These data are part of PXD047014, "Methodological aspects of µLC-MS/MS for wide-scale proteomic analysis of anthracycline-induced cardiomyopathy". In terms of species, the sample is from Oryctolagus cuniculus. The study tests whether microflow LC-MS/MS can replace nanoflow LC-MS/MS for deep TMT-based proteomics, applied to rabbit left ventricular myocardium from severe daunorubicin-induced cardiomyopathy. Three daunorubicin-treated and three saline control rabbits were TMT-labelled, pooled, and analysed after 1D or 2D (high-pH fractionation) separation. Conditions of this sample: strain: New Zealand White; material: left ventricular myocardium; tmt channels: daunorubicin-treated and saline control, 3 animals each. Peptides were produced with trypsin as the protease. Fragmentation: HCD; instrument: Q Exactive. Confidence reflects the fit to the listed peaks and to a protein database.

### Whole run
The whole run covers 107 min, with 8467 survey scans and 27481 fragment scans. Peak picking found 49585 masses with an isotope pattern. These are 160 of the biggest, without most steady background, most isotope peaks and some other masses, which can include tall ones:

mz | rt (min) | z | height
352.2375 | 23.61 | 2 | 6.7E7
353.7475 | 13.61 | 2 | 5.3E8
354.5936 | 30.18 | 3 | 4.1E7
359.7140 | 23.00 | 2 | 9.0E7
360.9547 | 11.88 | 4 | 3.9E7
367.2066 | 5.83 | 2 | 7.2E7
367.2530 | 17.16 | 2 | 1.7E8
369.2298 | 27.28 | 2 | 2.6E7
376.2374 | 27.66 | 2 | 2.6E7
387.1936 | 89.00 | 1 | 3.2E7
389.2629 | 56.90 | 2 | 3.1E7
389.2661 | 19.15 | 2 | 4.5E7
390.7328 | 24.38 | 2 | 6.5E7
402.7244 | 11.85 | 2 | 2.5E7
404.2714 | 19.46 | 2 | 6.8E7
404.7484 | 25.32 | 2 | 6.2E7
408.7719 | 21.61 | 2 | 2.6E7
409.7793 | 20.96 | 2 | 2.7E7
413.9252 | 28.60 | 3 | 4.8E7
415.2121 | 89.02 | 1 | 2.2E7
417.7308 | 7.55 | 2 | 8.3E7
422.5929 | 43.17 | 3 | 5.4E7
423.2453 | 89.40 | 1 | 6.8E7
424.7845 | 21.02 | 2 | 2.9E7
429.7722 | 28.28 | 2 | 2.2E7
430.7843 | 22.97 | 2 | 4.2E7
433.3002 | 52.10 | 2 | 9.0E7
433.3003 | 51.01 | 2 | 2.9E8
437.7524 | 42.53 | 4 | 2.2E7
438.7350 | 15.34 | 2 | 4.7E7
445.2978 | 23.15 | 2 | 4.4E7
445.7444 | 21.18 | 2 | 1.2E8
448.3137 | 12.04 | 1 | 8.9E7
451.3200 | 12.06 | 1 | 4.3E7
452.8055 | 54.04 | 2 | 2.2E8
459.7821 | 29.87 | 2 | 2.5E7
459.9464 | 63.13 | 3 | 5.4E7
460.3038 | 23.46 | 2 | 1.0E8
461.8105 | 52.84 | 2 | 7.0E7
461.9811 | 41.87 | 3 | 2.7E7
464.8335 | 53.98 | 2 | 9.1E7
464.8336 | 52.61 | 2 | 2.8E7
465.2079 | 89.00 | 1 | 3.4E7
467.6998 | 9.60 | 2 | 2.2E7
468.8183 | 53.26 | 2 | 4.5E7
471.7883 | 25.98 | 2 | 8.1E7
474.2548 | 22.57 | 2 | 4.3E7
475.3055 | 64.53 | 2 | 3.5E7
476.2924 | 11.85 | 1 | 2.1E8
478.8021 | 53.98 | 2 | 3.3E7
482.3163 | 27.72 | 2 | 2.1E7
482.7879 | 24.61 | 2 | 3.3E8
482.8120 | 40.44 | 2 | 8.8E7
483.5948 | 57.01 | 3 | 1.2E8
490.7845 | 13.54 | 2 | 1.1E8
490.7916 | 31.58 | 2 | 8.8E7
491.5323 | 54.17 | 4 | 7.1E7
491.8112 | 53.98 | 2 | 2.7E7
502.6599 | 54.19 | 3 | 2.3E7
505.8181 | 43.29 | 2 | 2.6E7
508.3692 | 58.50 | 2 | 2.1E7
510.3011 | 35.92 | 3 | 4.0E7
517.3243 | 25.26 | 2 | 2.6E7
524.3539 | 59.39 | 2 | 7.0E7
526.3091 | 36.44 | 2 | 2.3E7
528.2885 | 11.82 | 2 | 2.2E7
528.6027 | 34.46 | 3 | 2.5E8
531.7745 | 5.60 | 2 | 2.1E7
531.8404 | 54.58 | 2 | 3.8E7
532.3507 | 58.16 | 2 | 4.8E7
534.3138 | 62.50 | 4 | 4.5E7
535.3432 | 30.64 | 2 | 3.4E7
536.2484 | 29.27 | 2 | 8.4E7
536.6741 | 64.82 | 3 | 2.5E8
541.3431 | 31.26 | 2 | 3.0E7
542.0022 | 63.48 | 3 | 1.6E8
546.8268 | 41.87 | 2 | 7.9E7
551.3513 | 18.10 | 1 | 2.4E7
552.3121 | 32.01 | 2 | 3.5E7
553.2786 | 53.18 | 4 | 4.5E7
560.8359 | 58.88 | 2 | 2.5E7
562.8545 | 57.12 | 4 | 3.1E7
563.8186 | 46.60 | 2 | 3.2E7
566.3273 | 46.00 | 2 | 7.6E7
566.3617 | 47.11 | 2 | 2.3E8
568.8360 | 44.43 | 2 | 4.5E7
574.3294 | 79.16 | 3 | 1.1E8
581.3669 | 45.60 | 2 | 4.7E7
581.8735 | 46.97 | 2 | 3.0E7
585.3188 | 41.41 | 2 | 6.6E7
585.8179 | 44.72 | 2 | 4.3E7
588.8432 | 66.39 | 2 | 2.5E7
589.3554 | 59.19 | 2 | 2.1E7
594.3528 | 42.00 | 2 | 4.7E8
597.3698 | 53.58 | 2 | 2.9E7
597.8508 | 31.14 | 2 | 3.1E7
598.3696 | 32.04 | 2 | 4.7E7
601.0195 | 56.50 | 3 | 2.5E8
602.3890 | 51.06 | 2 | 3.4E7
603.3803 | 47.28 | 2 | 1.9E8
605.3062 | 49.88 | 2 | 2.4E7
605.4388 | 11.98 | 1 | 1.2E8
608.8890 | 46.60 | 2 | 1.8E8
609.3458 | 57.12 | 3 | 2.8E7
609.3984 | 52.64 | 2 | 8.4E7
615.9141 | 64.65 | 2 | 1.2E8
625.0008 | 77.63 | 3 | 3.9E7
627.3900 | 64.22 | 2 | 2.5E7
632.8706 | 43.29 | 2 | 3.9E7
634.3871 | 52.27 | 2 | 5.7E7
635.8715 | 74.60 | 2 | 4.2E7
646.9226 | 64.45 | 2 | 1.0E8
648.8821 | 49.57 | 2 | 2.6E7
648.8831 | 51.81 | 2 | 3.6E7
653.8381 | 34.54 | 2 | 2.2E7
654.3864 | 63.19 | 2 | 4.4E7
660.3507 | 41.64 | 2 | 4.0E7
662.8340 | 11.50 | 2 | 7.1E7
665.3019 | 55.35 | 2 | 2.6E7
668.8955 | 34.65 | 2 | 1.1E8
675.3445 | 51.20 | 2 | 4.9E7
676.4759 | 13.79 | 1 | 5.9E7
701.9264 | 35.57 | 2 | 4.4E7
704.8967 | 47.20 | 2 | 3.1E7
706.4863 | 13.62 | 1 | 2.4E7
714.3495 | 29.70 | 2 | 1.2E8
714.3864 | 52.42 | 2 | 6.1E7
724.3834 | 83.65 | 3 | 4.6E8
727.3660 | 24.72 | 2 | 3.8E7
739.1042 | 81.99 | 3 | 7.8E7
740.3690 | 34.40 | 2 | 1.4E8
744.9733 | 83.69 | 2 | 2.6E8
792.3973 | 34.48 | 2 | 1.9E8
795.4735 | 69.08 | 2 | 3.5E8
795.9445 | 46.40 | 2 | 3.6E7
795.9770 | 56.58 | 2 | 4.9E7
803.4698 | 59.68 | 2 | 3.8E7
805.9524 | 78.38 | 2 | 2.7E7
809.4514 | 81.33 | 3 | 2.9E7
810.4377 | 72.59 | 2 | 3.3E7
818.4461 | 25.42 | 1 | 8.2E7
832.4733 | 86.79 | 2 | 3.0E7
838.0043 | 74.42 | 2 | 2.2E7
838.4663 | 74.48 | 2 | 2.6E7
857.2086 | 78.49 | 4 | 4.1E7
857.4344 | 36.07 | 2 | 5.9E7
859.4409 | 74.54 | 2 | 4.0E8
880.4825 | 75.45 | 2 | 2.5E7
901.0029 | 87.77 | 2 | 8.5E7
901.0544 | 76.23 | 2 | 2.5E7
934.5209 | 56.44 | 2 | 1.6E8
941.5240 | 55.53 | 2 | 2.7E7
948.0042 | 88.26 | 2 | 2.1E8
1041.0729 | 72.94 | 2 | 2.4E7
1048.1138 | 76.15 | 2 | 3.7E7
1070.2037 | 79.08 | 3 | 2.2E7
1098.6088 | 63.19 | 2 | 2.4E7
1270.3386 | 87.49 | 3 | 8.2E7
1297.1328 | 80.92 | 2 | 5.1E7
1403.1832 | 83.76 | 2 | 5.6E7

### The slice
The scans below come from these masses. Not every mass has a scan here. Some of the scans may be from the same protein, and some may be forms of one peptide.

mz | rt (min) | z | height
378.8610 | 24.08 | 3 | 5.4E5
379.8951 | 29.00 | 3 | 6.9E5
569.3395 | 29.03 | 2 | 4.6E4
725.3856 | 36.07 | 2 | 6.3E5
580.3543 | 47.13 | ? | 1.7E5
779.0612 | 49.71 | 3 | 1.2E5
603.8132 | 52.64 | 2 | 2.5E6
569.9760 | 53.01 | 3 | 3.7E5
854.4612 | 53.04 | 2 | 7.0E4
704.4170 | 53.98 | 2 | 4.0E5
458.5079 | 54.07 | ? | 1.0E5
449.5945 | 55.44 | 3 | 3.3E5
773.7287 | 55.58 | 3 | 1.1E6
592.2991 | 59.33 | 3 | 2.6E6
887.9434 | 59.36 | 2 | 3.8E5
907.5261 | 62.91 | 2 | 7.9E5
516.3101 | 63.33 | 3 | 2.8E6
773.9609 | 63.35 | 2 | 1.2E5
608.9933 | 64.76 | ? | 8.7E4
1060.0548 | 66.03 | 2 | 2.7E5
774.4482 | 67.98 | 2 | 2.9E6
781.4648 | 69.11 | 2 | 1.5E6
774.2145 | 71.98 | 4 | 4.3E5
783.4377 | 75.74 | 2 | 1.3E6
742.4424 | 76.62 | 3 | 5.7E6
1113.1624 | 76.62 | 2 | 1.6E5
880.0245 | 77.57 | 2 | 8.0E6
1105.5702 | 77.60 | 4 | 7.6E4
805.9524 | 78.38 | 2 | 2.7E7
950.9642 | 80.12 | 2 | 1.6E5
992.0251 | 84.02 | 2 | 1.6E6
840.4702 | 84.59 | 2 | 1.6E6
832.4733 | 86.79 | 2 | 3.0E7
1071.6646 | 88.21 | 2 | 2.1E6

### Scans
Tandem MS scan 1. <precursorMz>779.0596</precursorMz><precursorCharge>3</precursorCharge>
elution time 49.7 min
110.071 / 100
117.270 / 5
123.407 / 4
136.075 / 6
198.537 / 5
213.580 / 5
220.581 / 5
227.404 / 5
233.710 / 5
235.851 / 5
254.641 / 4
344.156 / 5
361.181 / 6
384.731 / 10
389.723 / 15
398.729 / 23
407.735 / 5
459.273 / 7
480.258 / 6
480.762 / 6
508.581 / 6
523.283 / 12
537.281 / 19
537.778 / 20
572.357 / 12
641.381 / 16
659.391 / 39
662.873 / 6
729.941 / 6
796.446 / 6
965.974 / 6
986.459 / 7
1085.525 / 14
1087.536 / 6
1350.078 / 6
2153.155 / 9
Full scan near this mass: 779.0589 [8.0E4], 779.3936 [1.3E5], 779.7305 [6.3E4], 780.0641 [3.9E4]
Explained peaks: 361.181: y3, 459.273: b3, 572.357: b4, 659.391: b5, 796.446: b6, 398.729: b6^2+, 480.258: b7^2+, 537.281: b8^2+, 344.156: y3-17, 986.459: y9-64, 1085.525: y10-64, 641.381: b5-18, 389.723: b6-18^2+, 110.071: immonium H, 136.075: immonium Y, 480.762: b7^2+ isotope, 537.778: b8^2+ isotope
Best match: [TMT6plex]-GATLSHYNIVNNSNM[Oxidation]IGER (0.90)

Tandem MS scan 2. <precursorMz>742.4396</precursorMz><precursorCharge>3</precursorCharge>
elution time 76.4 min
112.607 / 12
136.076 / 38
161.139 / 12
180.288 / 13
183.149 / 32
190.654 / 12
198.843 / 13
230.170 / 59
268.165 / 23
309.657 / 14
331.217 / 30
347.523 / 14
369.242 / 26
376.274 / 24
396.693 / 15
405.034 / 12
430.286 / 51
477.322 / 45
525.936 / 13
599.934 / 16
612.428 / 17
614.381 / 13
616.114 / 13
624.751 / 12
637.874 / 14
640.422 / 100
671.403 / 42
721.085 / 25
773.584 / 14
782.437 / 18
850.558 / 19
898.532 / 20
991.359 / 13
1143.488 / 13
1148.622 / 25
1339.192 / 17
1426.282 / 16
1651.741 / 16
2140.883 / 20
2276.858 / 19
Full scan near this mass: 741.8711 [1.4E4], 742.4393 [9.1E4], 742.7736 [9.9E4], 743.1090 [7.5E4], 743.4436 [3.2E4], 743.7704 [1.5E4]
Explained peaks: 376.274: y1, 477.322: y2, 614.381: y3, 671.403: y4, 898.532: y6, 1148.622: y8, 331.217: b1, 430.286: b2, 640.422: b4, 850.558: b6, 782.437: y5-17, 612.428: a4, 268.165: PIG internal, 136.076: immonium Y, 230.170: tag ion
Best match: [TMT6plex]-TVPLPIGGLSYVQGHTK[TMT6plex] (0.99)

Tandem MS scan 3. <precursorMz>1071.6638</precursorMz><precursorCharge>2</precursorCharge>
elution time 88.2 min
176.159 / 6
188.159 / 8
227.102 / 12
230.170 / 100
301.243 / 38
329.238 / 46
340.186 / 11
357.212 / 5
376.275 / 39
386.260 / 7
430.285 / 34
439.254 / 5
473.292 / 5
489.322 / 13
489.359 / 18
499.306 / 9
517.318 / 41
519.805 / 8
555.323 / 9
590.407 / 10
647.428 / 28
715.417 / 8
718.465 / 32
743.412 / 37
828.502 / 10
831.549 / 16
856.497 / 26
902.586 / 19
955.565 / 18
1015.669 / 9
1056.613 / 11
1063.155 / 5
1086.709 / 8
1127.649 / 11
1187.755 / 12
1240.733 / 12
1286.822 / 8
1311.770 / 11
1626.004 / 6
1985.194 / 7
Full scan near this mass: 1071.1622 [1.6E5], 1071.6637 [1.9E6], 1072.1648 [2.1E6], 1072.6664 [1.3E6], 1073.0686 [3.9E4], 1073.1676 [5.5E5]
Explained peaks: 376.275: y1, 489.359: y2, 590.407: y3, 647.428: y4, 718.465: y5, 831.549: y6, 902.586: y7, 1015.669: y8, 1086.709: y9, 1187.755: y10, 1286.822: y11, 1626.004: y14, 329.238: b1, 430.285: b2, 517.318: b3, 743.412: b5, 856.497: b6, 955.565: b7, 1056.613: b8, 1127.649: b9, 1240.733: b10, 1311.770: b11, 499.306: b3-18, 301.243: a1, 489.322: a3, 715.417: a5, 828.502: a6, 1063.155: prec-17^2+, 227.102: PE internal, 340.186: PEI internal, 357.212: TALA internal, 439.254: PEIV internal, 230.170: tag ion
Best match: [TMT6plex]-VTSPEIVTALAIAGTLK[TMT6plex] (0.99)

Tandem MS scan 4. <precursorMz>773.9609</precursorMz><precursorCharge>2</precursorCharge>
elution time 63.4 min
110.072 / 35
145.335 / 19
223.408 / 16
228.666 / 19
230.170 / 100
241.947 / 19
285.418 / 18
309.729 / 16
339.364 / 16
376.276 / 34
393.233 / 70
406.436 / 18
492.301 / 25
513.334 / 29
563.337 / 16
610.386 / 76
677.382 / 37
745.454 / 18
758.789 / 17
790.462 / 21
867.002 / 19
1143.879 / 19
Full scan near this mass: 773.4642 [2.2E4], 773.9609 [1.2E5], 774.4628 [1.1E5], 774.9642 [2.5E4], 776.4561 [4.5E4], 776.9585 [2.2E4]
Explained peaks: 376.276: y1, 513.334: y2, 610.386: y3, 393.233: b1, 492.301: b2, 563.337: b3, 677.382: b4, 790.462: b5, 110.072: immonium H, 230.170: tag ion
Best match: [TMT6plex]-YVANIFPHK[TMT6plex] (0.99)

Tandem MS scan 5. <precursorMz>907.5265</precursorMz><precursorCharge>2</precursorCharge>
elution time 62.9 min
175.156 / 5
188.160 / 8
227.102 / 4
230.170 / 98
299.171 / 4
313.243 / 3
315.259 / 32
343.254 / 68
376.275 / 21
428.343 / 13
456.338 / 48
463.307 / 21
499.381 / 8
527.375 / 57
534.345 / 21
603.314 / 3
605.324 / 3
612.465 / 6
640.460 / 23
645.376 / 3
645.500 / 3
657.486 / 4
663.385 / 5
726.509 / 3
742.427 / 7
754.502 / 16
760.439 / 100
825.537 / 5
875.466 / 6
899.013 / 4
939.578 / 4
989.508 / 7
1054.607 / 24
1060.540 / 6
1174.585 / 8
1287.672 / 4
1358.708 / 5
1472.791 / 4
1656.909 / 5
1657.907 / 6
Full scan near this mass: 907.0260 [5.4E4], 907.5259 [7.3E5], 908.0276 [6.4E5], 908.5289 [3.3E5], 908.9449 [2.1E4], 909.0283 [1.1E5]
Explained peaks: 376.275: y1, 463.307: y2, 534.345: y3, 663.385: y4, 760.439: y5, 875.466: y6, 989.508: y7, 1060.540: y8, 1174.585: y9, 1287.672: y10, 1358.708: y11, 343.254: b1, 456.338: b2, 527.375: b3, 640.460: b4, 754.502: b5, 825.537: b6, 939.578: b7, 1054.607: b8, 645.376: y4-18, 742.427: y5-18, 315.259: a1, 428.343: a2, 499.381: a3, 612.465: a4, 726.509: a5, 899.013: prec-17^2+, 227.102: PE internal, 299.171: AIN internal, 230.170: tag ion
Best match: [TMT6plex]-LIAINANDPEASK[TMT6plex] (0.99)

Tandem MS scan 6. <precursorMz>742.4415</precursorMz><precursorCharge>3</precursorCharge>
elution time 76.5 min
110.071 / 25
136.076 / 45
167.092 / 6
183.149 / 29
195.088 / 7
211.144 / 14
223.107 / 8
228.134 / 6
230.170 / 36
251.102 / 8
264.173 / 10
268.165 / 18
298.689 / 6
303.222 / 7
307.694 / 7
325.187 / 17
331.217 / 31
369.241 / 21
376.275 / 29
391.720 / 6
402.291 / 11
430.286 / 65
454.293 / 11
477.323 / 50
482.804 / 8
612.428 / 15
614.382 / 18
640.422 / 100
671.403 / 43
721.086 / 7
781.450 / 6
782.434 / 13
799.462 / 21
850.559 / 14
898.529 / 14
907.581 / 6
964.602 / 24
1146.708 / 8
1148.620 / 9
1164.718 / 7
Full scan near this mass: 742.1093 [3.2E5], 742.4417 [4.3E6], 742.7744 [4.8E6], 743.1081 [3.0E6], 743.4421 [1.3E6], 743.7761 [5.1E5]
Same precursor as scan 2 and at about the same time. The peaks in common include scan 2's b4, b6, y1, y2, y3, y4, y6 and y8.
Explained peaks: 376.275: y1, 477.323: y2, 614.382: y3, 307.694: y3^2+, 671.403: y4, 799.462: y5, 898.529: y6, 1148.620: y8, 331.217: b1, 430.286: b2, 640.422: b4, 850.559: b6, 907.581: b7, 964.602: b8, 1164.718: b10, 298.689: y3-18^2+, 781.450: y5-18, 782.434: y5-17, 391.720: y5-17^2+, 1146.708: b10-18, 303.222: a1, 402.291: a2, 612.428: a4, 167.092: GH-28 internal, 183.149: PL-28 internal, 195.088: GH internal, 211.144: PL internal, 223.107: SY-28 internal, 228.134: VQ internal, 251.102: SY internal, 268.165: PIG internal, 325.187: PIGG internal, 110.071: immonium H, 136.076: immonium Y, 230.170: tag ion
Best match: [TMT6plex]-TVPLPIGGLSYVQGHTK[TMT6plex] (0.99)

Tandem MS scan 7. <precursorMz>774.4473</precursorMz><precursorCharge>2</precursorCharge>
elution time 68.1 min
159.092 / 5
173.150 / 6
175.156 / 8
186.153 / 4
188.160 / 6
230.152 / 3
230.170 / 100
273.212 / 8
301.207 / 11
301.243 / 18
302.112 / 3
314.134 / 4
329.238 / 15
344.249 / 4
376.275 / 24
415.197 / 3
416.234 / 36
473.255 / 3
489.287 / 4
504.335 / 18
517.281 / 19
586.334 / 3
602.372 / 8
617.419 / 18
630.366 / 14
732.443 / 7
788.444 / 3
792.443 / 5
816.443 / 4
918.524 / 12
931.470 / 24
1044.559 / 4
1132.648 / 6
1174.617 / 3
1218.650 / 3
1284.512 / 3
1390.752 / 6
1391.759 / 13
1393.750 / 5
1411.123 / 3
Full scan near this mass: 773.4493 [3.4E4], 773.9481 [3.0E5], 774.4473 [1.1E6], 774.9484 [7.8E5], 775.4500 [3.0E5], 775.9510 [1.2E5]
Explained peaks: 376.275: y1, 504.335: y2, 617.419: y3, 732.443: y4, 918.524: y5, 1132.648: y7, 301.207: b1, 416.234: b2, 517.281: b3, 630.366: b4, 816.443: b5, 931.470: b6, 1044.559: b7, 273.212: a1, 489.287: a3, 602.372: a4, 788.444: a5, 302.112: WD internal, 415.197: LWD internal, 159.092: immonium W, 230.170: tag ion
Best match: [TMT6plex]-ADTLWDIQK[TMT6plex] (0.99)

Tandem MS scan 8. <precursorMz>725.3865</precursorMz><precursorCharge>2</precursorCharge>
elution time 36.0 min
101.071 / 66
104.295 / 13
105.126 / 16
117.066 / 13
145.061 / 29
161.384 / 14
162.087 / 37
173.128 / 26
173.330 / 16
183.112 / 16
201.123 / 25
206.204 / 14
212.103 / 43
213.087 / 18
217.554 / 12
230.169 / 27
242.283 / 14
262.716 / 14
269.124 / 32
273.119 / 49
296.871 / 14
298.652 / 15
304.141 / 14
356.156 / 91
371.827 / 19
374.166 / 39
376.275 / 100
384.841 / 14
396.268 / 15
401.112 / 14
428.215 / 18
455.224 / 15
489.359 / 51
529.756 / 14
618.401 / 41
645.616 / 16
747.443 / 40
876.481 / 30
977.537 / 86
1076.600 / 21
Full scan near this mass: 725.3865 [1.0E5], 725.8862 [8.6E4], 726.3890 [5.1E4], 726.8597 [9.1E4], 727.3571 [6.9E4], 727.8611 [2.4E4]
Explained peaks: 376.275: y1, 489.359: y2, 618.401: y3, 747.443: y4, 876.481: y5, 977.537: y6, 1076.600: y7, 145.061: b2, 273.119: b3, 374.166: b4, 356.156: b4-18, 455.224: b5-18, 117.066: a2, 173.128: TV-28 internal, 183.112: TV-18 internal, 201.123: TV internal, 101.071: immonium Q, 230.169: tag ion
Best match: SGQTVTEEEIK[TMT6plex] (0.99)

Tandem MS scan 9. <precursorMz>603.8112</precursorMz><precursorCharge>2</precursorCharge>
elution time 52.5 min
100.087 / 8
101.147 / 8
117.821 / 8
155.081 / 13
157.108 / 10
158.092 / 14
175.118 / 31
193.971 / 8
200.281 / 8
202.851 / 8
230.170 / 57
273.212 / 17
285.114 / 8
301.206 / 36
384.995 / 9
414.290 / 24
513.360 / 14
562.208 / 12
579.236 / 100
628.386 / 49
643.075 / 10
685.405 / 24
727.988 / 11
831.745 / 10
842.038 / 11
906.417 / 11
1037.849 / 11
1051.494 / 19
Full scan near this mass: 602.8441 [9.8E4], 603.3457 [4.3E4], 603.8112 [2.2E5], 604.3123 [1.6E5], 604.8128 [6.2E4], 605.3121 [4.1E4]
Explained peaks: 175.118: y1, 579.236: y5, 906.417: y8, 301.206: b1, 414.290: b2, 513.360: b3, 628.386: b4, 685.405: b5, 157.108: y1-18, 158.092: y1-17, 562.208: y5-17, 273.212: a1, 155.081: GP internal, 230.170: tag ion
Best match: [TMT6plex]-ALVDGPC[Methylthio]TR (0.99)

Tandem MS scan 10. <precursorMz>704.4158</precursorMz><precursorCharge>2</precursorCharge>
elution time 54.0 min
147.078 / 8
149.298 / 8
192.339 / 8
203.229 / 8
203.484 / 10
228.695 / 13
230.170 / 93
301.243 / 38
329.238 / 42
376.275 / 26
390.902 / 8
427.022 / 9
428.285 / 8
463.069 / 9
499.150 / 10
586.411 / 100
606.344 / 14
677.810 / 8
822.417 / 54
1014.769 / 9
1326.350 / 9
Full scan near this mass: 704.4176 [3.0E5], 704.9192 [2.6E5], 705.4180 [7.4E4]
Explained peaks: 376.275: y1, 586.411: y3, 329.238: b1, 606.344: b3, 822.417: b5, 301.243: a1, 230.170: tag ion
Best match: [TMT6plex]-VYNTDPLK[TMT6plex] (0.65)

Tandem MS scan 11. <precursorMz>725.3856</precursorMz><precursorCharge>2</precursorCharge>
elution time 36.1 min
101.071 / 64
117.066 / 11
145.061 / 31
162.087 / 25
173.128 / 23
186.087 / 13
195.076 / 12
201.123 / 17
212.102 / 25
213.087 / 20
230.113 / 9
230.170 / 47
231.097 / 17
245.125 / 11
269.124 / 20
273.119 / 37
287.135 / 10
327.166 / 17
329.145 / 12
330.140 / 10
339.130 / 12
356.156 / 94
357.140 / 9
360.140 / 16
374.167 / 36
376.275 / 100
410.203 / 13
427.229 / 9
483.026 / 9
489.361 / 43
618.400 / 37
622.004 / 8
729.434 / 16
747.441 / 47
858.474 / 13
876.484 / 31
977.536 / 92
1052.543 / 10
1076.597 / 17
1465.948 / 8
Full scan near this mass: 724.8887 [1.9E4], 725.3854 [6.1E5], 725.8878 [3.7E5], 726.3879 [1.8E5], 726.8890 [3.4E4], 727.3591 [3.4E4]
Same precursor as scan 8 and at about the same time. The peaks in common include that scan's b4, y1, y2, y3, y4, y5, y6 and y7.
Explained peaks: 376.275: y1, 489.361: y2, 618.400: y3, 747.441: y4, 876.484: y5, 977.536: y6, 1076.597: y7, 145.061: b2, 273.119: b3, 374.167: b4, 729.434: y4-18, 858.474: y5-18, 356.156: b4-18, 357.140: b4-17, 117.066: a2, 245.125: a3, 173.128: TV-28 internal, 186.087: GQ internal, 201.123: TV internal, 212.102: QT-18 internal, 213.087: TE-18 internal, 230.113: QT internal, 231.097: TE internal, 269.124: GQT-18 internal, 287.135: GQT internal, 360.140: TEE internal, 101.071: immonium Q, 230.170: tag ion
Best match: SGQTVTEEEIK[TMT6plex] (0.99)

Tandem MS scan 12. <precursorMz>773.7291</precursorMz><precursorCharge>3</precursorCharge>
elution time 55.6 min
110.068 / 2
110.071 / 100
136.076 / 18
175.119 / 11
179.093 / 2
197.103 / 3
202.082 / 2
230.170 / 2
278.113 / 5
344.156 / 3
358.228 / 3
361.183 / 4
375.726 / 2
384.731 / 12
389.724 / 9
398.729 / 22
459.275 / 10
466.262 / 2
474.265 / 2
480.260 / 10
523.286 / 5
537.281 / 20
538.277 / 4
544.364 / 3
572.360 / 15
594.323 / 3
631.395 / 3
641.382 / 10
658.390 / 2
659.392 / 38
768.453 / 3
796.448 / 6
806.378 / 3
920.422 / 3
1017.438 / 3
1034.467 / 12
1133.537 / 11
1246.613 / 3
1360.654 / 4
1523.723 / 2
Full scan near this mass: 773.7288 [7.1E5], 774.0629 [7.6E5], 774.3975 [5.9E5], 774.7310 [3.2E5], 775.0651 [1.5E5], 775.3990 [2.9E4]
Against scan 1, the neutral mass is about 15.99 Da lighter. Shared peaks include scan 1's b3, b4, b5, b6, b6^2+, b7^2+, b8^2+ and y3.
Explained peaks: 175.119: y1, 361.183: y3, 474.265: y4, 806.378: y7, 920.422: y8, 1034.467: y9, 1133.537: y10, 1246.613: y11, 1360.654: y12, 1523.723: y13, 358.228: b2, 459.275: b3, 572.360: b4, 659.392: b5, 796.448: b6, 398.729: b6^2+, 480.260: b7^2+, 537.281: b8^2+, 344.156: y3-17, 1017.438: y9-17, 641.382: b5-18, 389.724: b6-18^2+, 544.364: a4, 631.395: a5, 768.453: a6, 202.082: NS internal, 278.113: YN internal, 110.071: immonium H, 136.076: immonium Y, 230.170: tag ion
Best match: [TMT6plex]-GATLSHYNIVNNSNMIGER (0.99)

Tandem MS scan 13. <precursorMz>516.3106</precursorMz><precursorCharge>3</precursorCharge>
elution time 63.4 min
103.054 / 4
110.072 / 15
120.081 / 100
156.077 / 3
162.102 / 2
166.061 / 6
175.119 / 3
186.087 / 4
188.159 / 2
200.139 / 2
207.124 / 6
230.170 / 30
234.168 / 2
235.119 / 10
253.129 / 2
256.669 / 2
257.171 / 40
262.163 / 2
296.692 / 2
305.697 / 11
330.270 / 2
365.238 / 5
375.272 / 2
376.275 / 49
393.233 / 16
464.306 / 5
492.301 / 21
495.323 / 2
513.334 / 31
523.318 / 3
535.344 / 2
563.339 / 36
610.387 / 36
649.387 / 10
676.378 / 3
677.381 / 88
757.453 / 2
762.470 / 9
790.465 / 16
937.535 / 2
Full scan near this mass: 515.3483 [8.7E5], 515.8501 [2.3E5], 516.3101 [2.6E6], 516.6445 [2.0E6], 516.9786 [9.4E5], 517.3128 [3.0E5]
Same neutral mass as scan 4, at another charge and at about the same time. Recurring here: that scan's b1, b2, b3, b4, b5, y1, y2 and y3.
Explained peaks: 376.275: y1, 513.334: y2, 257.171: y2^2+, 610.387: y3, 305.697: y3^2+, 757.453: y4, 393.233: b1, 492.301: b2, 563.339: b3, 677.381: b4, 790.465: b5, 937.535: b6, 495.323: y2-18, 365.238: a1, 464.306: a2, 535.344: a3, 649.387: a4, 762.470: a5, 186.087: AN internal, 207.124: PH-28 internal, 235.119: PH internal, 110.072: immonium H, 120.081: immonium F, 230.170: tag ion
Best match: [TMT6plex]-YVANIFPHK[TMT6plex] (0.99)

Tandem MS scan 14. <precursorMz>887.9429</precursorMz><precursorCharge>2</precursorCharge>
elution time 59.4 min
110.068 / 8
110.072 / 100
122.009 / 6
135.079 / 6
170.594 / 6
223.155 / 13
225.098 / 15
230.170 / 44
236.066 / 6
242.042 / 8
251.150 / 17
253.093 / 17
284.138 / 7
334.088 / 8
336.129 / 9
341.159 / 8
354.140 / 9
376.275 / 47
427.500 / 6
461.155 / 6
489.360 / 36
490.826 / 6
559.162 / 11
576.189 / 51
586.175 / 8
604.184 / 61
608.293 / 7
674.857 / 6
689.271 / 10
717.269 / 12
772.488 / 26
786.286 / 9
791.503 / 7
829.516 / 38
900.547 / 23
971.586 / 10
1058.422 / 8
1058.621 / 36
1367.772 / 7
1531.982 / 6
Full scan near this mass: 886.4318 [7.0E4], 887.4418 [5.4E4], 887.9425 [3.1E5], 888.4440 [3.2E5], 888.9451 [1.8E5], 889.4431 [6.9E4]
Explained peaks: 376.275: y1, 489.360: y2, 772.488: y4, 829.516: y5, 900.547: y6, 971.586: y7, 1058.621: y8, 604.184: b5, 717.269: b6, 334.088: b3-18, 586.175: b5-18, 786.286: b7-18, 122.009: a1, 576.189: a5, 689.271: a6, 223.155: HI-28 internal, 225.098: DH-28 internal, 251.150: HI internal, 253.093: DH internal, 284.138: PW internal, 336.129: TDH-18 internal, 341.159: GPW internal, 354.140: TDH internal, 110.072: immonium H, 230.170: tag ion
Best match: C[Methylthio]TTDHISAAGPWLK[TMT6plex] (0.99)

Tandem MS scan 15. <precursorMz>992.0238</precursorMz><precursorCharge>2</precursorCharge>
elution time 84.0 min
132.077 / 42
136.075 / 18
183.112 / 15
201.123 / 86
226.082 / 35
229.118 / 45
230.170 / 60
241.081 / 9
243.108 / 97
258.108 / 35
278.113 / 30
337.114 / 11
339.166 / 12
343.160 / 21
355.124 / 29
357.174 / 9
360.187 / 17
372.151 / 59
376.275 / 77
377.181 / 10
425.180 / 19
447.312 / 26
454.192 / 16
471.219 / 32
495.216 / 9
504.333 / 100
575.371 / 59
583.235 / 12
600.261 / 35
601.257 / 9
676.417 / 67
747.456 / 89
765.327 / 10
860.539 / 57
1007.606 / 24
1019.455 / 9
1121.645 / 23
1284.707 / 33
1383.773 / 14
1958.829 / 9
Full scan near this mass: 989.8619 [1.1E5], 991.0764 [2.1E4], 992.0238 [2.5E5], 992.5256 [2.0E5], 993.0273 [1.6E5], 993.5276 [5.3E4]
Explained peaks: 376.275: y1, 447.312: y2, 504.333: y3, 575.371: y4, 676.417: y5, 747.456: y6, 860.539: y7, 1007.606: y8, 1121.645: y9, 1284.707: y10, 1383.773: y11, 229.118: b2, 343.160: b3, 471.219: b4, 600.261: b5, 454.192: b4-17, 583.235: b5-17, 201.123: a2, 243.108: NQ internal, 258.108: QE internal, 278.113: YN internal, 339.166: QEV-18 internal, 357.174: QEV internal, 372.151: NQE internal, 377.181: VYN internal, 425.180: YNF internal, 136.075: immonium Y, 230.170: tag ion
Best match: DINQEVYNFLATAGAK[TMT6plex] (0.99)

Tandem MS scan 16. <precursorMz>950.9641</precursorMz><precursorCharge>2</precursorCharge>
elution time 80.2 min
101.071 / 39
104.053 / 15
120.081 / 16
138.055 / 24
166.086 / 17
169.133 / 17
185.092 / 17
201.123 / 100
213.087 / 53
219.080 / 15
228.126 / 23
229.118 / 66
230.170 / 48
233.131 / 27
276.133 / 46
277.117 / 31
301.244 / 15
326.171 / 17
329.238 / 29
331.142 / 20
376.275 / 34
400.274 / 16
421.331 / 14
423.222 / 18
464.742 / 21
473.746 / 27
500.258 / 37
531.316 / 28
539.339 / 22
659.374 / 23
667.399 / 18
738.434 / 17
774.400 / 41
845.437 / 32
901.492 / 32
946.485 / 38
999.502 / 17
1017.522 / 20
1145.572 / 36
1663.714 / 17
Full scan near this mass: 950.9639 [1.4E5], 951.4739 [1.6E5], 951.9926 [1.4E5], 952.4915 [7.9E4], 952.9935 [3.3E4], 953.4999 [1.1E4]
Explained peaks: 166.086: y1, 329.238: b1, 400.274: b2, 531.316: b3, 659.374: b4, 774.400: b5, 845.437: b6, 946.485: b7, 1017.522: b8, 1145.572: b9, 276.133: y2-18, 277.117: y2-17, 301.244: a1, 331.142: AMQ internal, 101.071: immonium Q, 104.053: immonium M, 120.081: immonium F, 230.170: tag ion
Best match: [TMT6plex]-VAMQDATAQM[Oxidation]AMLQF (0.55); alternatively [TMT6plex]-VAMQDATAQMAM[Oxidation]LQF (0.45)
These differ only in where the modification sits.

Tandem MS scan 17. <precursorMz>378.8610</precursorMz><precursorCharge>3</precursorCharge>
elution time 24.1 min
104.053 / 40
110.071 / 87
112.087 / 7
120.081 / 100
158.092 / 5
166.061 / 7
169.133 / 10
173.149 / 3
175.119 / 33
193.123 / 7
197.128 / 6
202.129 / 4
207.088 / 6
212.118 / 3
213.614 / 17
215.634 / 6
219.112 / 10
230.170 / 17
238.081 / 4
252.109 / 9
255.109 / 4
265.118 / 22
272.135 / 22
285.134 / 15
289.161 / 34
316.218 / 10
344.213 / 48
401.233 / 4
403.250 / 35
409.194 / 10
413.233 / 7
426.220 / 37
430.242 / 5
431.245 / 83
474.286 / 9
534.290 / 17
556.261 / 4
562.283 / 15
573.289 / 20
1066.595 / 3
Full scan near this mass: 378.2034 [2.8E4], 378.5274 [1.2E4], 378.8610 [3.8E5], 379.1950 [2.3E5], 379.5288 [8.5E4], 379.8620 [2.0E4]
Explained peaks: 175.119: y1, 289.161: y2, 426.220: y3, 213.614: y3^2+, 573.289: y4, 344.213: b1, 431.245: b2, 562.283: b3, 158.092: y1-17, 272.135: y2-17, 409.194: y3-17, 556.261: y4-17, 413.233: b2-18, 316.218: a1, 403.250: a2, 534.290: a3, 252.109: HN internal, 285.134: FH internal, 104.053: immonium M, 110.071: immonium H, 112.087: immonium R-17, 120.081: immonium F, 230.170: tag ion
Best match: [TMT6plex]-NSMFHNR (0.99)

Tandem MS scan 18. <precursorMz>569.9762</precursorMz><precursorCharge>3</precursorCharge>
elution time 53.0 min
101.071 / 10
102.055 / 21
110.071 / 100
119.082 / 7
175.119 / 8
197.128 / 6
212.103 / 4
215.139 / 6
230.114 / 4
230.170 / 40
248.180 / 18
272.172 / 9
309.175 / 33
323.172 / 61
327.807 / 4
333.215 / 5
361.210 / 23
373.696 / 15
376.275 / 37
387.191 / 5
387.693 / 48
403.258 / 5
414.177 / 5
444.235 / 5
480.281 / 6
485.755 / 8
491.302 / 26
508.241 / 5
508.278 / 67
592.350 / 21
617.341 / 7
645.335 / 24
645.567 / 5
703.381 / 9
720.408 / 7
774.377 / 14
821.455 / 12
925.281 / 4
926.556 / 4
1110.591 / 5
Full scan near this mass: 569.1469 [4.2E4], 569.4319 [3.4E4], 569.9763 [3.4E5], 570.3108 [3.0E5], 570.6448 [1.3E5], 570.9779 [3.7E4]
Explained peaks: 376.275: y1, 491.302: y2, 592.350: y3, 720.408: y4, 821.455: y5, 361.210: b1, 508.278: b2, 645.335: b3, 323.172: b3^2+, 774.377: b4, 387.693: b4^2+, 444.235: b5^2+, 703.381: y4-17, 485.755: b6-18^2+, 333.215: a1, 480.281: a2, 617.341: a3, 197.128: LT-18 internal, 212.103: TQ-18 internal, 215.139: LT internal, 230.114: TQ internal, 414.177: FHE internal, 101.071: immonium Q, 102.055: immonium E, 110.071: immonium H, 230.170: tag ion
Best match: [TMT6plex]-MFHELTQTDK[TMT6plex] (0.99)

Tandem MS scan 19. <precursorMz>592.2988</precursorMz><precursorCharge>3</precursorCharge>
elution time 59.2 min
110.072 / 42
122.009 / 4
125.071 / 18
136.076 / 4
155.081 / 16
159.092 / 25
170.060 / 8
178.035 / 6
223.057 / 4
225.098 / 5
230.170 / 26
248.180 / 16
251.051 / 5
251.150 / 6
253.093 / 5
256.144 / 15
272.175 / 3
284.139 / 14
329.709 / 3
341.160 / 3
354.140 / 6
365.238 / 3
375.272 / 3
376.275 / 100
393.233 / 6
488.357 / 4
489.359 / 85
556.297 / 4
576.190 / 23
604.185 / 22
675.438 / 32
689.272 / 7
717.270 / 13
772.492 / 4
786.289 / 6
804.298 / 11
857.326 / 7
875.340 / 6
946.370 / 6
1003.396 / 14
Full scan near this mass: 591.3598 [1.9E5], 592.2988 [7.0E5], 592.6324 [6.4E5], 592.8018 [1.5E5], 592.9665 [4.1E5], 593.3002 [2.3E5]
The same neutral mass as scan 14, at another charge and at about the same time. Recurring here: that scan's b5, b6, y1, y2 and y4.
Explained peaks: 376.275: y1, 489.359: y2, 675.438: y3, 772.492: y4, 251.051: b2, 604.185: b5, 717.270: b6, 804.298: b7, 875.340: b8, 946.370: b9, 1003.396: b10, 329.709: y3-17^2+, 786.289: b7-18, 857.326: b8-18, 122.009: a1, 223.057: a2, 576.190: a5, 689.272: a6, 155.081: GP internal, 225.098: DH-28 internal, 251.150: HI internal, 253.093: DH internal, 256.144: PW-28 internal, 284.139: PW internal, 341.160: GPW internal, 354.140: TDH internal, 110.072: immonium H, 159.092: immonium W, 230.170: tag ion
Best match: C[Methylthio]TTDHISAAGPWLK[TMT6plex] (0.99)

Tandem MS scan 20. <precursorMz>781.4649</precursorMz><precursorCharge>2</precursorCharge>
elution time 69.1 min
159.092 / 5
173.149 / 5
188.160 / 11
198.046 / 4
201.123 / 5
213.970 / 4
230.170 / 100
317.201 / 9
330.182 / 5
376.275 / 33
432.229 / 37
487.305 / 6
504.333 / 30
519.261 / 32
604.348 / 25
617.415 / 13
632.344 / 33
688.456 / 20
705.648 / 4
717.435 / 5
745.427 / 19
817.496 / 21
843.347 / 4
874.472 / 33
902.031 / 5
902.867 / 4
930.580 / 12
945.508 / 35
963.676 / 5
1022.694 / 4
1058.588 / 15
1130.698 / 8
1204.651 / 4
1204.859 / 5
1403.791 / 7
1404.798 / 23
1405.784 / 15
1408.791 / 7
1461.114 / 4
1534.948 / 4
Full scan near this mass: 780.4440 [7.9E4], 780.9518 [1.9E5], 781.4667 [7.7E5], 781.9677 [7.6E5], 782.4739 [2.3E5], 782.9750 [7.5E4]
Explained peaks: 376.275: y1, 504.333: y2, 617.415: y3, 688.456: y4, 817.496: y5, 930.580: y6, 1130.698: y8, 317.201: b1, 432.229: b2, 519.261: b3, 632.344: b4, 745.427: b5, 874.472: b6, 945.508: b7, 1058.588: b8, 487.305: y2-17, 604.348: a4, 717.435: a5, 201.123: SI internal, 230.170: tag ion
Best match: [TMT6plex]-SDSILEAIQK[TMT6plex] (0.99)

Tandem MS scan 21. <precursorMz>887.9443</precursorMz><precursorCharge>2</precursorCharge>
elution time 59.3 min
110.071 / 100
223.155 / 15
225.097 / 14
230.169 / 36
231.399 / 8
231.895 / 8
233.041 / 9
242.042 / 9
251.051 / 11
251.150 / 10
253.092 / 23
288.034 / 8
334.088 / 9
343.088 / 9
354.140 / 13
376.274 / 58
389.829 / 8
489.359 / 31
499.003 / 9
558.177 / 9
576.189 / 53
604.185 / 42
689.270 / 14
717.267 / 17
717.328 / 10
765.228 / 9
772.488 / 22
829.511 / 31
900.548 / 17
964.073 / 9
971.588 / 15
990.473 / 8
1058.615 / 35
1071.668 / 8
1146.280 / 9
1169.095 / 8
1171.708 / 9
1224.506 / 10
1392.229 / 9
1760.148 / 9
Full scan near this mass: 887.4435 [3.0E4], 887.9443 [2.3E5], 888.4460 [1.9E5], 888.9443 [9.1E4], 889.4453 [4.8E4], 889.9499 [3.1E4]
Same neutral mass as scan 19, at another charge and at about the same time. Shared peaks include that scan's b2, b5, b6, y1, y2 and y4.
Explained peaks: 376.274: y1, 489.359: y2, 772.488: y4, 829.511: y5, 900.548: y6, 971.588: y7, 1058.615: y8, 1171.708: y9, 251.051: b2, 604.185: b5, 717.267: b6, 233.041: b2-18, 334.088: b3-18, 576.189: a5, 689.270: a6, 223.155: HI-28 internal, 225.097: DH-28 internal, 251.150: HI internal, 253.092: DH internal, 354.140: TDH internal, 110.071: immonium H, 230.169: tag ion
Best match: C[Methylthio]TTDHISAAGPWLK[TMT6plex] (0.99)

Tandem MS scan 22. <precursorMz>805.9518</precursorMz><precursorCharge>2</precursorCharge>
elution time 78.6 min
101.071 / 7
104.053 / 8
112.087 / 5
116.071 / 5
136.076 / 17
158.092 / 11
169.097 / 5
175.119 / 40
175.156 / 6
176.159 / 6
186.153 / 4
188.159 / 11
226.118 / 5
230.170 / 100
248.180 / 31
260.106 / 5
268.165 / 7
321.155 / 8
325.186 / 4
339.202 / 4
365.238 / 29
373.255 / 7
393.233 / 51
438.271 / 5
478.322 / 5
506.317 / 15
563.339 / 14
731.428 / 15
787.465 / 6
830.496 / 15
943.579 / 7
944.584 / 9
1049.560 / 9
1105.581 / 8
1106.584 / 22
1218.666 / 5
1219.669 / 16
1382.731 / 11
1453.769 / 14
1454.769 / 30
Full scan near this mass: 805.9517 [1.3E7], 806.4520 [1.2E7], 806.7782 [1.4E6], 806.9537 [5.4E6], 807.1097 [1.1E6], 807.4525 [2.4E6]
Explained peaks: 175.119: y1, 1105.581: y10, 1218.666: y11, 393.233: b1, 506.317: b2, 563.339: b3, 731.428: b5, 830.496: b6, 943.579: b7, 158.092: y1-17, 321.155: y2-17, 365.238: a1, 478.322: a2, 169.097: PA internal, 226.118: GPA internal, 260.106: MQ internal, 268.165: LGP internal, 325.186: GPAV internal, 339.202: LGPA internal, 101.071: immonium Q, 104.053: immonium M, 112.087: immonium R-17, 136.076: immonium Y, 230.170: tag ion
Best match: [TMT6plex]-YLGPAVLMQAYR (0.99)

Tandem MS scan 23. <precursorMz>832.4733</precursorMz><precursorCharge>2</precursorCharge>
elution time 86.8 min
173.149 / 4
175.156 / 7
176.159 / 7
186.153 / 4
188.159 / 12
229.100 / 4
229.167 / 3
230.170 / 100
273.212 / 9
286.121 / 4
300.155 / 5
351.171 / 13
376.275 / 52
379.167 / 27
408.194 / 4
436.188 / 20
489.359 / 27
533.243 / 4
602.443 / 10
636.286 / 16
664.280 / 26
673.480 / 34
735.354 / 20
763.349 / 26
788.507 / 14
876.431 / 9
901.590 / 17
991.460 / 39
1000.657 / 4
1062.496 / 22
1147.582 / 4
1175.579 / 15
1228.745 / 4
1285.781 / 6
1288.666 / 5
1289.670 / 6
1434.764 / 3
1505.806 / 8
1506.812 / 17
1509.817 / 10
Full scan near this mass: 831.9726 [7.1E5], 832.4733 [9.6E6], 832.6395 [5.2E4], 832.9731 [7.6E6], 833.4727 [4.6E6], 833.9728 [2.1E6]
Explained peaks: 376.275: y1, 489.359: y2, 602.443: y3, 673.480: y4, 788.507: y5, 901.590: y6, 1000.657: y7, 1228.745: y9, 1285.781: y10, 379.167: b1, 436.188: b2, 533.243: b3, 664.280: b4, 763.349: b5, 876.431: b6, 991.460: b7, 1062.496: b8, 1175.579: b9, 1288.666: b10, 351.171: a1, 408.194: a2, 636.286: a4, 735.354: a5, 1147.582: a9, 229.100: PM internal, 286.121: GPM internal, 300.155: LDA internal, 230.170: tag ion, 1289.670: b10 isotope
Best match: [TMT6plex]-C[Methylthio]GPMVLDALIK[TMT6plex] (0.99)

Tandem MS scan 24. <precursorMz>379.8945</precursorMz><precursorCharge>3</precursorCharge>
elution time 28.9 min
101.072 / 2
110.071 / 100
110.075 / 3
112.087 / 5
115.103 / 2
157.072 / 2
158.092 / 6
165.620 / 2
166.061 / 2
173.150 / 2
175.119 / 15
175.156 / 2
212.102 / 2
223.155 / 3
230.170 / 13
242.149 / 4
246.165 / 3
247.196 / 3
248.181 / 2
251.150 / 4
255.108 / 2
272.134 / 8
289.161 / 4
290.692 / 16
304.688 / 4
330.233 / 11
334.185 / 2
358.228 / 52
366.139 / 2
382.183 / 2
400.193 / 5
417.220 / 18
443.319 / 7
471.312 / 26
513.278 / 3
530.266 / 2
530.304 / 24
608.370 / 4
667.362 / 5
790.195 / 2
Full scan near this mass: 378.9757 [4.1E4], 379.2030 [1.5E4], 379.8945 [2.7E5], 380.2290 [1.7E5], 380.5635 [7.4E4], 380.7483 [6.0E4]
Explained peaks: 175.119: y1, 289.161: y2, 417.220: y3, 530.304: y4, 667.362: y5, 334.185: y5^2+, 358.228: b1, 471.312: b2, 608.370: b3, 304.688: b3^2+, 158.092: y1-17, 272.134: y2-17, 400.193: y3-17, 513.278: y4-17, 330.233: a1, 443.319: a2, 223.155: LH-28 internal, 242.149: LQ internal, 251.150: LH internal, 101.072: immonium Q, 110.071: immonium H, 112.087: immonium R-17, 230.170: tag ion
Best match: [TMT6plex]-QLHLQNR (0.99)

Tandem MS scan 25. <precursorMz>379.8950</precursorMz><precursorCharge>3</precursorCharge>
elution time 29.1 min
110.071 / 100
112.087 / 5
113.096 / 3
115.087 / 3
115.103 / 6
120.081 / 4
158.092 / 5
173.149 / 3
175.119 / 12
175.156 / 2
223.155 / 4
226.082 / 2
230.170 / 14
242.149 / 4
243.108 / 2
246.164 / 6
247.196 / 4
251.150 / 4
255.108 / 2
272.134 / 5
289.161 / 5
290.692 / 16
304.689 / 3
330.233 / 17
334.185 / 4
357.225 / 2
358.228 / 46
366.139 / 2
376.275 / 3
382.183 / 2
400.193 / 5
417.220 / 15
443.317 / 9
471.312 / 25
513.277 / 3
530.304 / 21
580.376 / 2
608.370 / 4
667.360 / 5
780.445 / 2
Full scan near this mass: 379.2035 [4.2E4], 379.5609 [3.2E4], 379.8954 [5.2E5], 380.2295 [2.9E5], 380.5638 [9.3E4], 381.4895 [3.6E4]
The same precursor as scan 24 and at about the same time. Shared peaks include that scan's b3, b3^2+, y1, y2, y3, y4, y5 and y5^2+.
Explained peaks: 175.119: y1, 289.161: y2, 417.220: y3, 530.304: y4, 667.360: y5, 334.185: y5^2+, 780.445: y6, 358.228: b1, 471.312: b2, 608.370: b3, 304.689: b3^2+, 158.092: y1-17, 272.134: y2-17, 400.193: y3-17, 513.277: y4-17, 330.233: a1, 443.317: a2, 580.376: a3, 223.155: LH-28 internal, 242.149: LQ internal, 243.108: QN internal, 251.150: LH internal, 110.071: immonium H, 112.087: immonium R-17, 230.170: tag ion
Best match: [TMT6plex]-QLHLQNR (0.99)

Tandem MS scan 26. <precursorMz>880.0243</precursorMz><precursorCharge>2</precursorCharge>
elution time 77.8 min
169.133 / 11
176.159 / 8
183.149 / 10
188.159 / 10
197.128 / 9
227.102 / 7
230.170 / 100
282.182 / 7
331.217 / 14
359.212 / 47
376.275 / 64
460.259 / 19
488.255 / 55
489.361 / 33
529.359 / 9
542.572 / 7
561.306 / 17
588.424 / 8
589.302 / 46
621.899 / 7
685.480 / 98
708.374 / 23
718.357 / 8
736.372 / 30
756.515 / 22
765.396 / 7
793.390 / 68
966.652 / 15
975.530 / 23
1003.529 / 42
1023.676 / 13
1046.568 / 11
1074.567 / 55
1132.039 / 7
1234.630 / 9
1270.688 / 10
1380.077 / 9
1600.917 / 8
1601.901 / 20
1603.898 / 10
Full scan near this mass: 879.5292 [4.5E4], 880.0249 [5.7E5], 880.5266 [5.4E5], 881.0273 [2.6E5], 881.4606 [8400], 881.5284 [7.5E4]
Explained peaks: 376.275: y1, 489.361: y2, 588.424: y3, 685.480: y4, 756.515: y5, 966.652: y7, 1023.676: y8, 359.212: b1, 488.255: b2, 589.302: b3, 736.372: b4, 793.390: b5, 1003.529: b7, 1074.567: b8, 1270.688: b10, 718.357: b4-18, 331.217: a1, 460.259: a2, 561.306: a3, 708.374: a4, 765.396: a5, 975.530: a7, 1046.568: a8, 169.133: PV-28 internal, 197.128: PV internal, 282.182: PLA internal, 230.170: tag ion
Best match: [TMT6plex]-EETFGPLAPVIK[TMT6plex] (0.99)

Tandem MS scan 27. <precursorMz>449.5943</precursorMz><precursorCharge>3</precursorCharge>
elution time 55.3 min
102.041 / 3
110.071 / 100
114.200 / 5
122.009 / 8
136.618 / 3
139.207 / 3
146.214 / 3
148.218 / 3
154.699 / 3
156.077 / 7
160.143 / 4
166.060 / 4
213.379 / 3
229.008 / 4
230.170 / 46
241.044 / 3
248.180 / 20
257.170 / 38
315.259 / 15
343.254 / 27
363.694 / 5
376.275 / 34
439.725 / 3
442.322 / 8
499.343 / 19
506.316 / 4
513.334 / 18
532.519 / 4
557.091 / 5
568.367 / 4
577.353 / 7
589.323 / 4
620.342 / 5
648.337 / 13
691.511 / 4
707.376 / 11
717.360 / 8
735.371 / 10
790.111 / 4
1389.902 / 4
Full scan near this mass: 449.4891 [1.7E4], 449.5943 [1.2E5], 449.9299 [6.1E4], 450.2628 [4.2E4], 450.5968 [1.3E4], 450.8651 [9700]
Explained peaks: 376.275: y1, 513.334: y2, 257.170: y2^2+, 343.254: b1, 442.322: b2, 499.343: b3, 648.337: b4, 735.371: b5, 717.360: b5-18, 315.259: a1, 620.342: a4, 707.376: a5, 110.071: immonium H, 230.170: tag ion
Best match: [TMT6plex]-IVGC[Methylthio]SVHK[TMT6plex] (0.99)

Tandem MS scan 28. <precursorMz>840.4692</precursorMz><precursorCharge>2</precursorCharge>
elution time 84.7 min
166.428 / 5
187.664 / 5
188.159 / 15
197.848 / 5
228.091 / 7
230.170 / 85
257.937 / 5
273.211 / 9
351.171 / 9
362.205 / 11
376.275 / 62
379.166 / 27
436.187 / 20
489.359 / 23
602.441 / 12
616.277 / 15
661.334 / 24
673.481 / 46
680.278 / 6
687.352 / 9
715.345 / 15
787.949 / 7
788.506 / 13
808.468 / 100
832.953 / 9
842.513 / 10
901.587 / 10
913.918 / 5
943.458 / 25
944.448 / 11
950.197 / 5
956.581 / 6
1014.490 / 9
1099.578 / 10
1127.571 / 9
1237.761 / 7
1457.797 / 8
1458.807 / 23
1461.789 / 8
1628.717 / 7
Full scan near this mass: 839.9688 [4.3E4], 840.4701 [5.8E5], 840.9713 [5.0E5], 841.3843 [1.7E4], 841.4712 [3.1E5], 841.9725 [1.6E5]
Against scan 23, the neutral mass is about 15.99 Da heavier. Shared peaks include that scan's b1, b2, y1, y2, y3, y4, y5 and y6. Moved by the same mass: that scan's b4 to 680.278.
Explained peaks: 376.275: y1, 489.359: y2, 602.441: y3, 673.481: y4, 788.506: y5, 901.587: y6, 379.166: b1, 436.187: b2, 680.278: b4, 1237.761: y10-64, 616.277: b4-64, 715.345: b5-64, 943.458: b7-64, 1014.490: b8-64, 1127.571: b9-64, 351.171: a1, 808.468: prec-64^2+, 230.170: tag ion
Best match: [TMT6plex]-C[Methylthio]GPM[Oxidation]VLDALIK[TMT6plex] (0.99)

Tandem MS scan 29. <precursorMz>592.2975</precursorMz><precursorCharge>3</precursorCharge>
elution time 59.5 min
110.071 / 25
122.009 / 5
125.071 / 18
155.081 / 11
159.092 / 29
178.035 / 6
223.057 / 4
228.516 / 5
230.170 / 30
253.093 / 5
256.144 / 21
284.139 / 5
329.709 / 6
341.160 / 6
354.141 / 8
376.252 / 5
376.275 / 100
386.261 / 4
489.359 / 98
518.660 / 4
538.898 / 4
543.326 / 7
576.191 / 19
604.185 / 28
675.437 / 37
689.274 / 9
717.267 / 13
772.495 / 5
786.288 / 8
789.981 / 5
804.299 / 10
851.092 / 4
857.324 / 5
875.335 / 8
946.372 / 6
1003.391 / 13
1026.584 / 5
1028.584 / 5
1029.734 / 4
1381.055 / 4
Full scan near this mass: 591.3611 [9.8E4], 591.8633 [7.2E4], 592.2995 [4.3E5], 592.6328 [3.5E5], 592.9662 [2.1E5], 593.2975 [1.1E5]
The same neutral mass as scan 14, at another charge and at about the same time. Shared peaks include that scan's b5, b6, y1, y2 and y4.
Explained peaks: 376.275: y1, 489.359: y2, 675.437: y3, 772.495: y4, 604.185: b5, 717.267: b6, 804.299: b7, 875.335: b8, 946.372: b9, 1003.391: b10, 329.709: y3-17^2+, 786.288: b7-18, 857.324: b8-18, 122.009: a1, 223.057: a2, 576.191: a5, 689.274: a6, 155.081: GP internal, 253.093: DH internal, 256.144: PW-28 internal, 284.139: PW internal, 341.160: GPW internal, 354.141: TDH internal, 110.071: immonium H, 159.092: immonium W, 230.170: tag ion
Best match: C[Methylthio]TTDHISAAGPWLK[TMT6plex] (0.99)

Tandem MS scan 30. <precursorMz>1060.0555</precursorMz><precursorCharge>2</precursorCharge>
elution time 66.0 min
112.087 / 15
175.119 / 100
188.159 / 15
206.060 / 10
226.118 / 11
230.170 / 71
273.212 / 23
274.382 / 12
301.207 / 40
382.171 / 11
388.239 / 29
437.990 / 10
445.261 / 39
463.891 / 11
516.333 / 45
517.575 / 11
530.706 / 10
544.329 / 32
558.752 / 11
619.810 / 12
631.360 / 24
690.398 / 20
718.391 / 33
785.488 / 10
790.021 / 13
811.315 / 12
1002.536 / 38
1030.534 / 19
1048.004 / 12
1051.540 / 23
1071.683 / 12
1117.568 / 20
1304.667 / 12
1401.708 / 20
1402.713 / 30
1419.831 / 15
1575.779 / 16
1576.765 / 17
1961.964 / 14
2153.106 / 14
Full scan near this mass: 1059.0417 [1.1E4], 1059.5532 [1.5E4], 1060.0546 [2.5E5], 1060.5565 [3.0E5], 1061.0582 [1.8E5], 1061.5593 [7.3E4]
Explained peaks: 175.119: y1, 1002.536: y9, 1304.667: y13, 1401.708: y14, 1575.779: y16, 301.207: b1, 388.239: b2, 445.261: b3, 544.329: b4, 631.360: b5, 718.391: b6, 1030.534: b10, 1117.568: b11, 273.212: a1, 516.333: a4, 690.398: a6, 1051.540: prec-17^2+, 226.118: PGA internal, 112.087: immonium R-17, 230.170: tag ion, 1402.713: y14 isotope
Best match: [TMT6plex]-ASGVSSPGGTSPGALNIFDR (0.99)

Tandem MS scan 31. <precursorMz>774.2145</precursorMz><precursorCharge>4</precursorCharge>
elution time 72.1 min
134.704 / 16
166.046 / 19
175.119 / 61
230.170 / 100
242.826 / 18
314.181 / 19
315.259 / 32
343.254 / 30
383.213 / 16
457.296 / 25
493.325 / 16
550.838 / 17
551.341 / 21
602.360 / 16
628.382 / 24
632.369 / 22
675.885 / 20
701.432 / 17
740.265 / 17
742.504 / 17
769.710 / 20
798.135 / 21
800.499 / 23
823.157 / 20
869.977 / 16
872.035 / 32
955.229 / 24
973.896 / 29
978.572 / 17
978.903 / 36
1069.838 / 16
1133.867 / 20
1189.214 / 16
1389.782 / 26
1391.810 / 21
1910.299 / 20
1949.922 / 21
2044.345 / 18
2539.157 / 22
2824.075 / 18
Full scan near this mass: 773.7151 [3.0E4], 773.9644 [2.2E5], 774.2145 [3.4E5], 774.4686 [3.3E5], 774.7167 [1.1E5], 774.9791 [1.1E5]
Explained peaks: 175.119: y1, 602.360: y6, 701.432: y7, 800.499: y8, 457.296: y9^2+, 872.035: y15^2+, 343.254: b1, 628.382: b4, 493.325: b5^2+, 550.838: b6^2+, 632.369: b7^2+, 675.885: b8^2+, 798.135: b16^3+, 314.181: y3-17, 315.259: a1, 769.710: prec-17^4+, 230.170: tag ion, 551.341: b6^2+ isotope
Best match: [TMT6plex]-IVADK[TMT6plex]DYSVTANSK[TMT6plex]IVVVTAGVR at M+1 (0.99)

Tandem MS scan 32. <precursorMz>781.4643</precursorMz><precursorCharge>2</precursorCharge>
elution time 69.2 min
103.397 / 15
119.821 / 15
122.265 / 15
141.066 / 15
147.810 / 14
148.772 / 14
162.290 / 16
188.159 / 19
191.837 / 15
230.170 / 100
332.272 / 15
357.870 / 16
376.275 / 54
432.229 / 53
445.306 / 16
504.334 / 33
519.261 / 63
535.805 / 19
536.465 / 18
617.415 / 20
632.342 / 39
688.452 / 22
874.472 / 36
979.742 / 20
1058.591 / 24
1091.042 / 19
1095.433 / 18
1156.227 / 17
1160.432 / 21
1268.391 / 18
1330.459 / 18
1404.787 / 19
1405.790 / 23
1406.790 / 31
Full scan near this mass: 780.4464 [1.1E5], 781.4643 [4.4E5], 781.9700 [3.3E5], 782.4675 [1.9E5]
The same precursor as scan 20 and at about the same time. Shared peaks include that scan's b3, b4, b6, b8, y1, y2, y3 and y4.
Explained peaks: 376.275: y1, 504.334: y2, 617.415: y3, 688.452: y4, 432.229: b2, 519.261: b3, 632.342: b4, 874.472: b6, 1058.591: b8, 230.170: tag ion
Best match: [TMT6plex]-SDSILEAIQK[TMT6plex] (0.99)

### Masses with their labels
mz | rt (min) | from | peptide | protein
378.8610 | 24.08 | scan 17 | [TMT6plex]-NSMFHNR | PRMT1
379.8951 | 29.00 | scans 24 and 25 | [TMT6plex]-QLHLQNR | SYNC
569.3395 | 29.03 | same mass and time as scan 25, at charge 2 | [TMT6plex]-QLHLQNR | SYNC
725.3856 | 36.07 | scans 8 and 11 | SGQTVTEEEIK[TMT6plex] | ACSF2
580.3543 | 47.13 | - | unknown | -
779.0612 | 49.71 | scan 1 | [TMT6plex]-GATLSHYNIVNNSNM[Oxidation]IGER | ACSF2
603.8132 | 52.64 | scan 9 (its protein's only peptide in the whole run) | [TMT6plex]-ALVDGPC[Methylthio]TR | RPL14 (rests on one peptide)
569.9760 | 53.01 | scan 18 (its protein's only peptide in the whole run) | [TMT6plex]-MFHELTQTDK[TMT6plex] | MTHFD1 (rests on one peptide)
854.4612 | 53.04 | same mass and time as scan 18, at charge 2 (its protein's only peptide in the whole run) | [TMT6plex]-MFHELTQTDK[TMT6plex] | MTHFD1 (rests on one peptide)
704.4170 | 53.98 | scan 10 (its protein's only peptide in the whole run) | [TMT6plex]-VYNTDPLK[TMT6plex] (uncertain) | WDR45B, if the peptide is right (rests on one peptide)
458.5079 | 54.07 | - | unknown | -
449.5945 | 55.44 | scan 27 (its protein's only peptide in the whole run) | [TMT6plex]-IVGC[Methylthio]SVHK[TMT6plex] | HNRNPC (rests on one peptide)
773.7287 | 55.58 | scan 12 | [TMT6plex]-GATLSHYNIVNNSNMIGER | ACSF2
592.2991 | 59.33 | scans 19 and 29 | C[Methylthio]TTDHISAAGPWLK[TMT6plex] | ACO2
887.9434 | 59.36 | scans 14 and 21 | C[Methylthio]TTDHISAAGPWLK[TMT6plex] | ACO2
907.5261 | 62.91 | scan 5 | [TMT6plex]-LIAINANDPEASK[TMT6plex] | PPA2
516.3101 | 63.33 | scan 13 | [TMT6plex]-YVANIFPHK[TMT6plex] | PPA2
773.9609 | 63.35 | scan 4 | [TMT6plex]-YVANIFPHK[TMT6plex] | PPA2
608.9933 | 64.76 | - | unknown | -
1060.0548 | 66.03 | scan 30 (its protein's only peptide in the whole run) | [TMT6plex]-ASGVSSPGGTSPGALNIFDR | NDUFAF5 (rests on one peptide)
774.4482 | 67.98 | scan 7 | [TMT6plex]-ADTLWDIQK[TMT6plex] | LDHB
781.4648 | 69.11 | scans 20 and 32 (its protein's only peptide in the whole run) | [TMT6plex]-SDSILEAIQK[TMT6plex] | NDUFV2 (rests on one peptide)
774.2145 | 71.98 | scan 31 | [TMT6plex]-IVADK[TMT6plex]DYSVTANSK[TMT6plex]IVVVTAGVR at M+1 | LDHB
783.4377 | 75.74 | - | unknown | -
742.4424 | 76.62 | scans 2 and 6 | [TMT6plex]-TVPLPIGGLSYVQGHTK[TMT6plex] | ACSF2
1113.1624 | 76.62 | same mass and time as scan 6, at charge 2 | [TMT6plex]-TVPLPIGGLSYVQGHTK[TMT6plex] | ACSF2
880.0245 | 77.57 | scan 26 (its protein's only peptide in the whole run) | [TMT6plex]-EETFGPLAPVIK[TMT6plex] | ALDH5A1 (rests on one peptide)
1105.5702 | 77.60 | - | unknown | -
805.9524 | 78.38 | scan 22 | [TMT6plex]-YLGPAVLMQAYR | SDHB
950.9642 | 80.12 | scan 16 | [TMT6plex]-VAMQDATAQM[Oxidation]AMLQF (site uncertain) | ACO2
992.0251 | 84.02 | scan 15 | DINQEVYNFLATAGAK[TMT6plex] | ACO2
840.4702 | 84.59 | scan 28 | [TMT6plex]-C[Methylthio]GPM[Oxidation]VLDALIK[TMT6plex] | SDHB
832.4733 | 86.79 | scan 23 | [TMT6plex]-C[Methylthio]GPMVLDALIK[TMT6plex] | SDHB
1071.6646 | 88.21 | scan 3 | [TMT6plex]-VTSPEIVTALAIAGTLK[TMT6plex] | ACO2

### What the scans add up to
- Scans 1, 2, 6, 8, 11 and 12: 3 peptides of Medium-chain acyl-CoA ligase ACSF2, mitochondrial (ACSF2, G1SI37). These scans cover residues 50-66, 272-290 and 560-570 of its 615 residues.
- Scans 3, 14, 15, 16, 19, 21 and 29: 4 peptides of Aconitate hydratase, mitochondrial (ACO2, G1TUX2). These scans cover residues 114-128, 163-178, 508-524 and 610-623 of its 798 residues.
- Scans 4, 5 and 13: 2 peptides of inorganic diphosphatase (PPA2, G1SPZ9). These scans cover residues 134-142 and 210-222 of its 341 residues.
- Scans 7 and 31: 2 peptides of L-lactate dehydrogenase (LDHB, A0A5F9DPL1). These scans cover residues 78-100 and 321-329 of its 334 residues.
- Scans 22, 23 and 28: 2 peptides of Succinate dehydrogenase [ubiquinone] iron-sulfur subunit, mitochondrial (SDHB, Q0QEY9). These scans cover residues 59-69 and 197-208 of its 247 residues.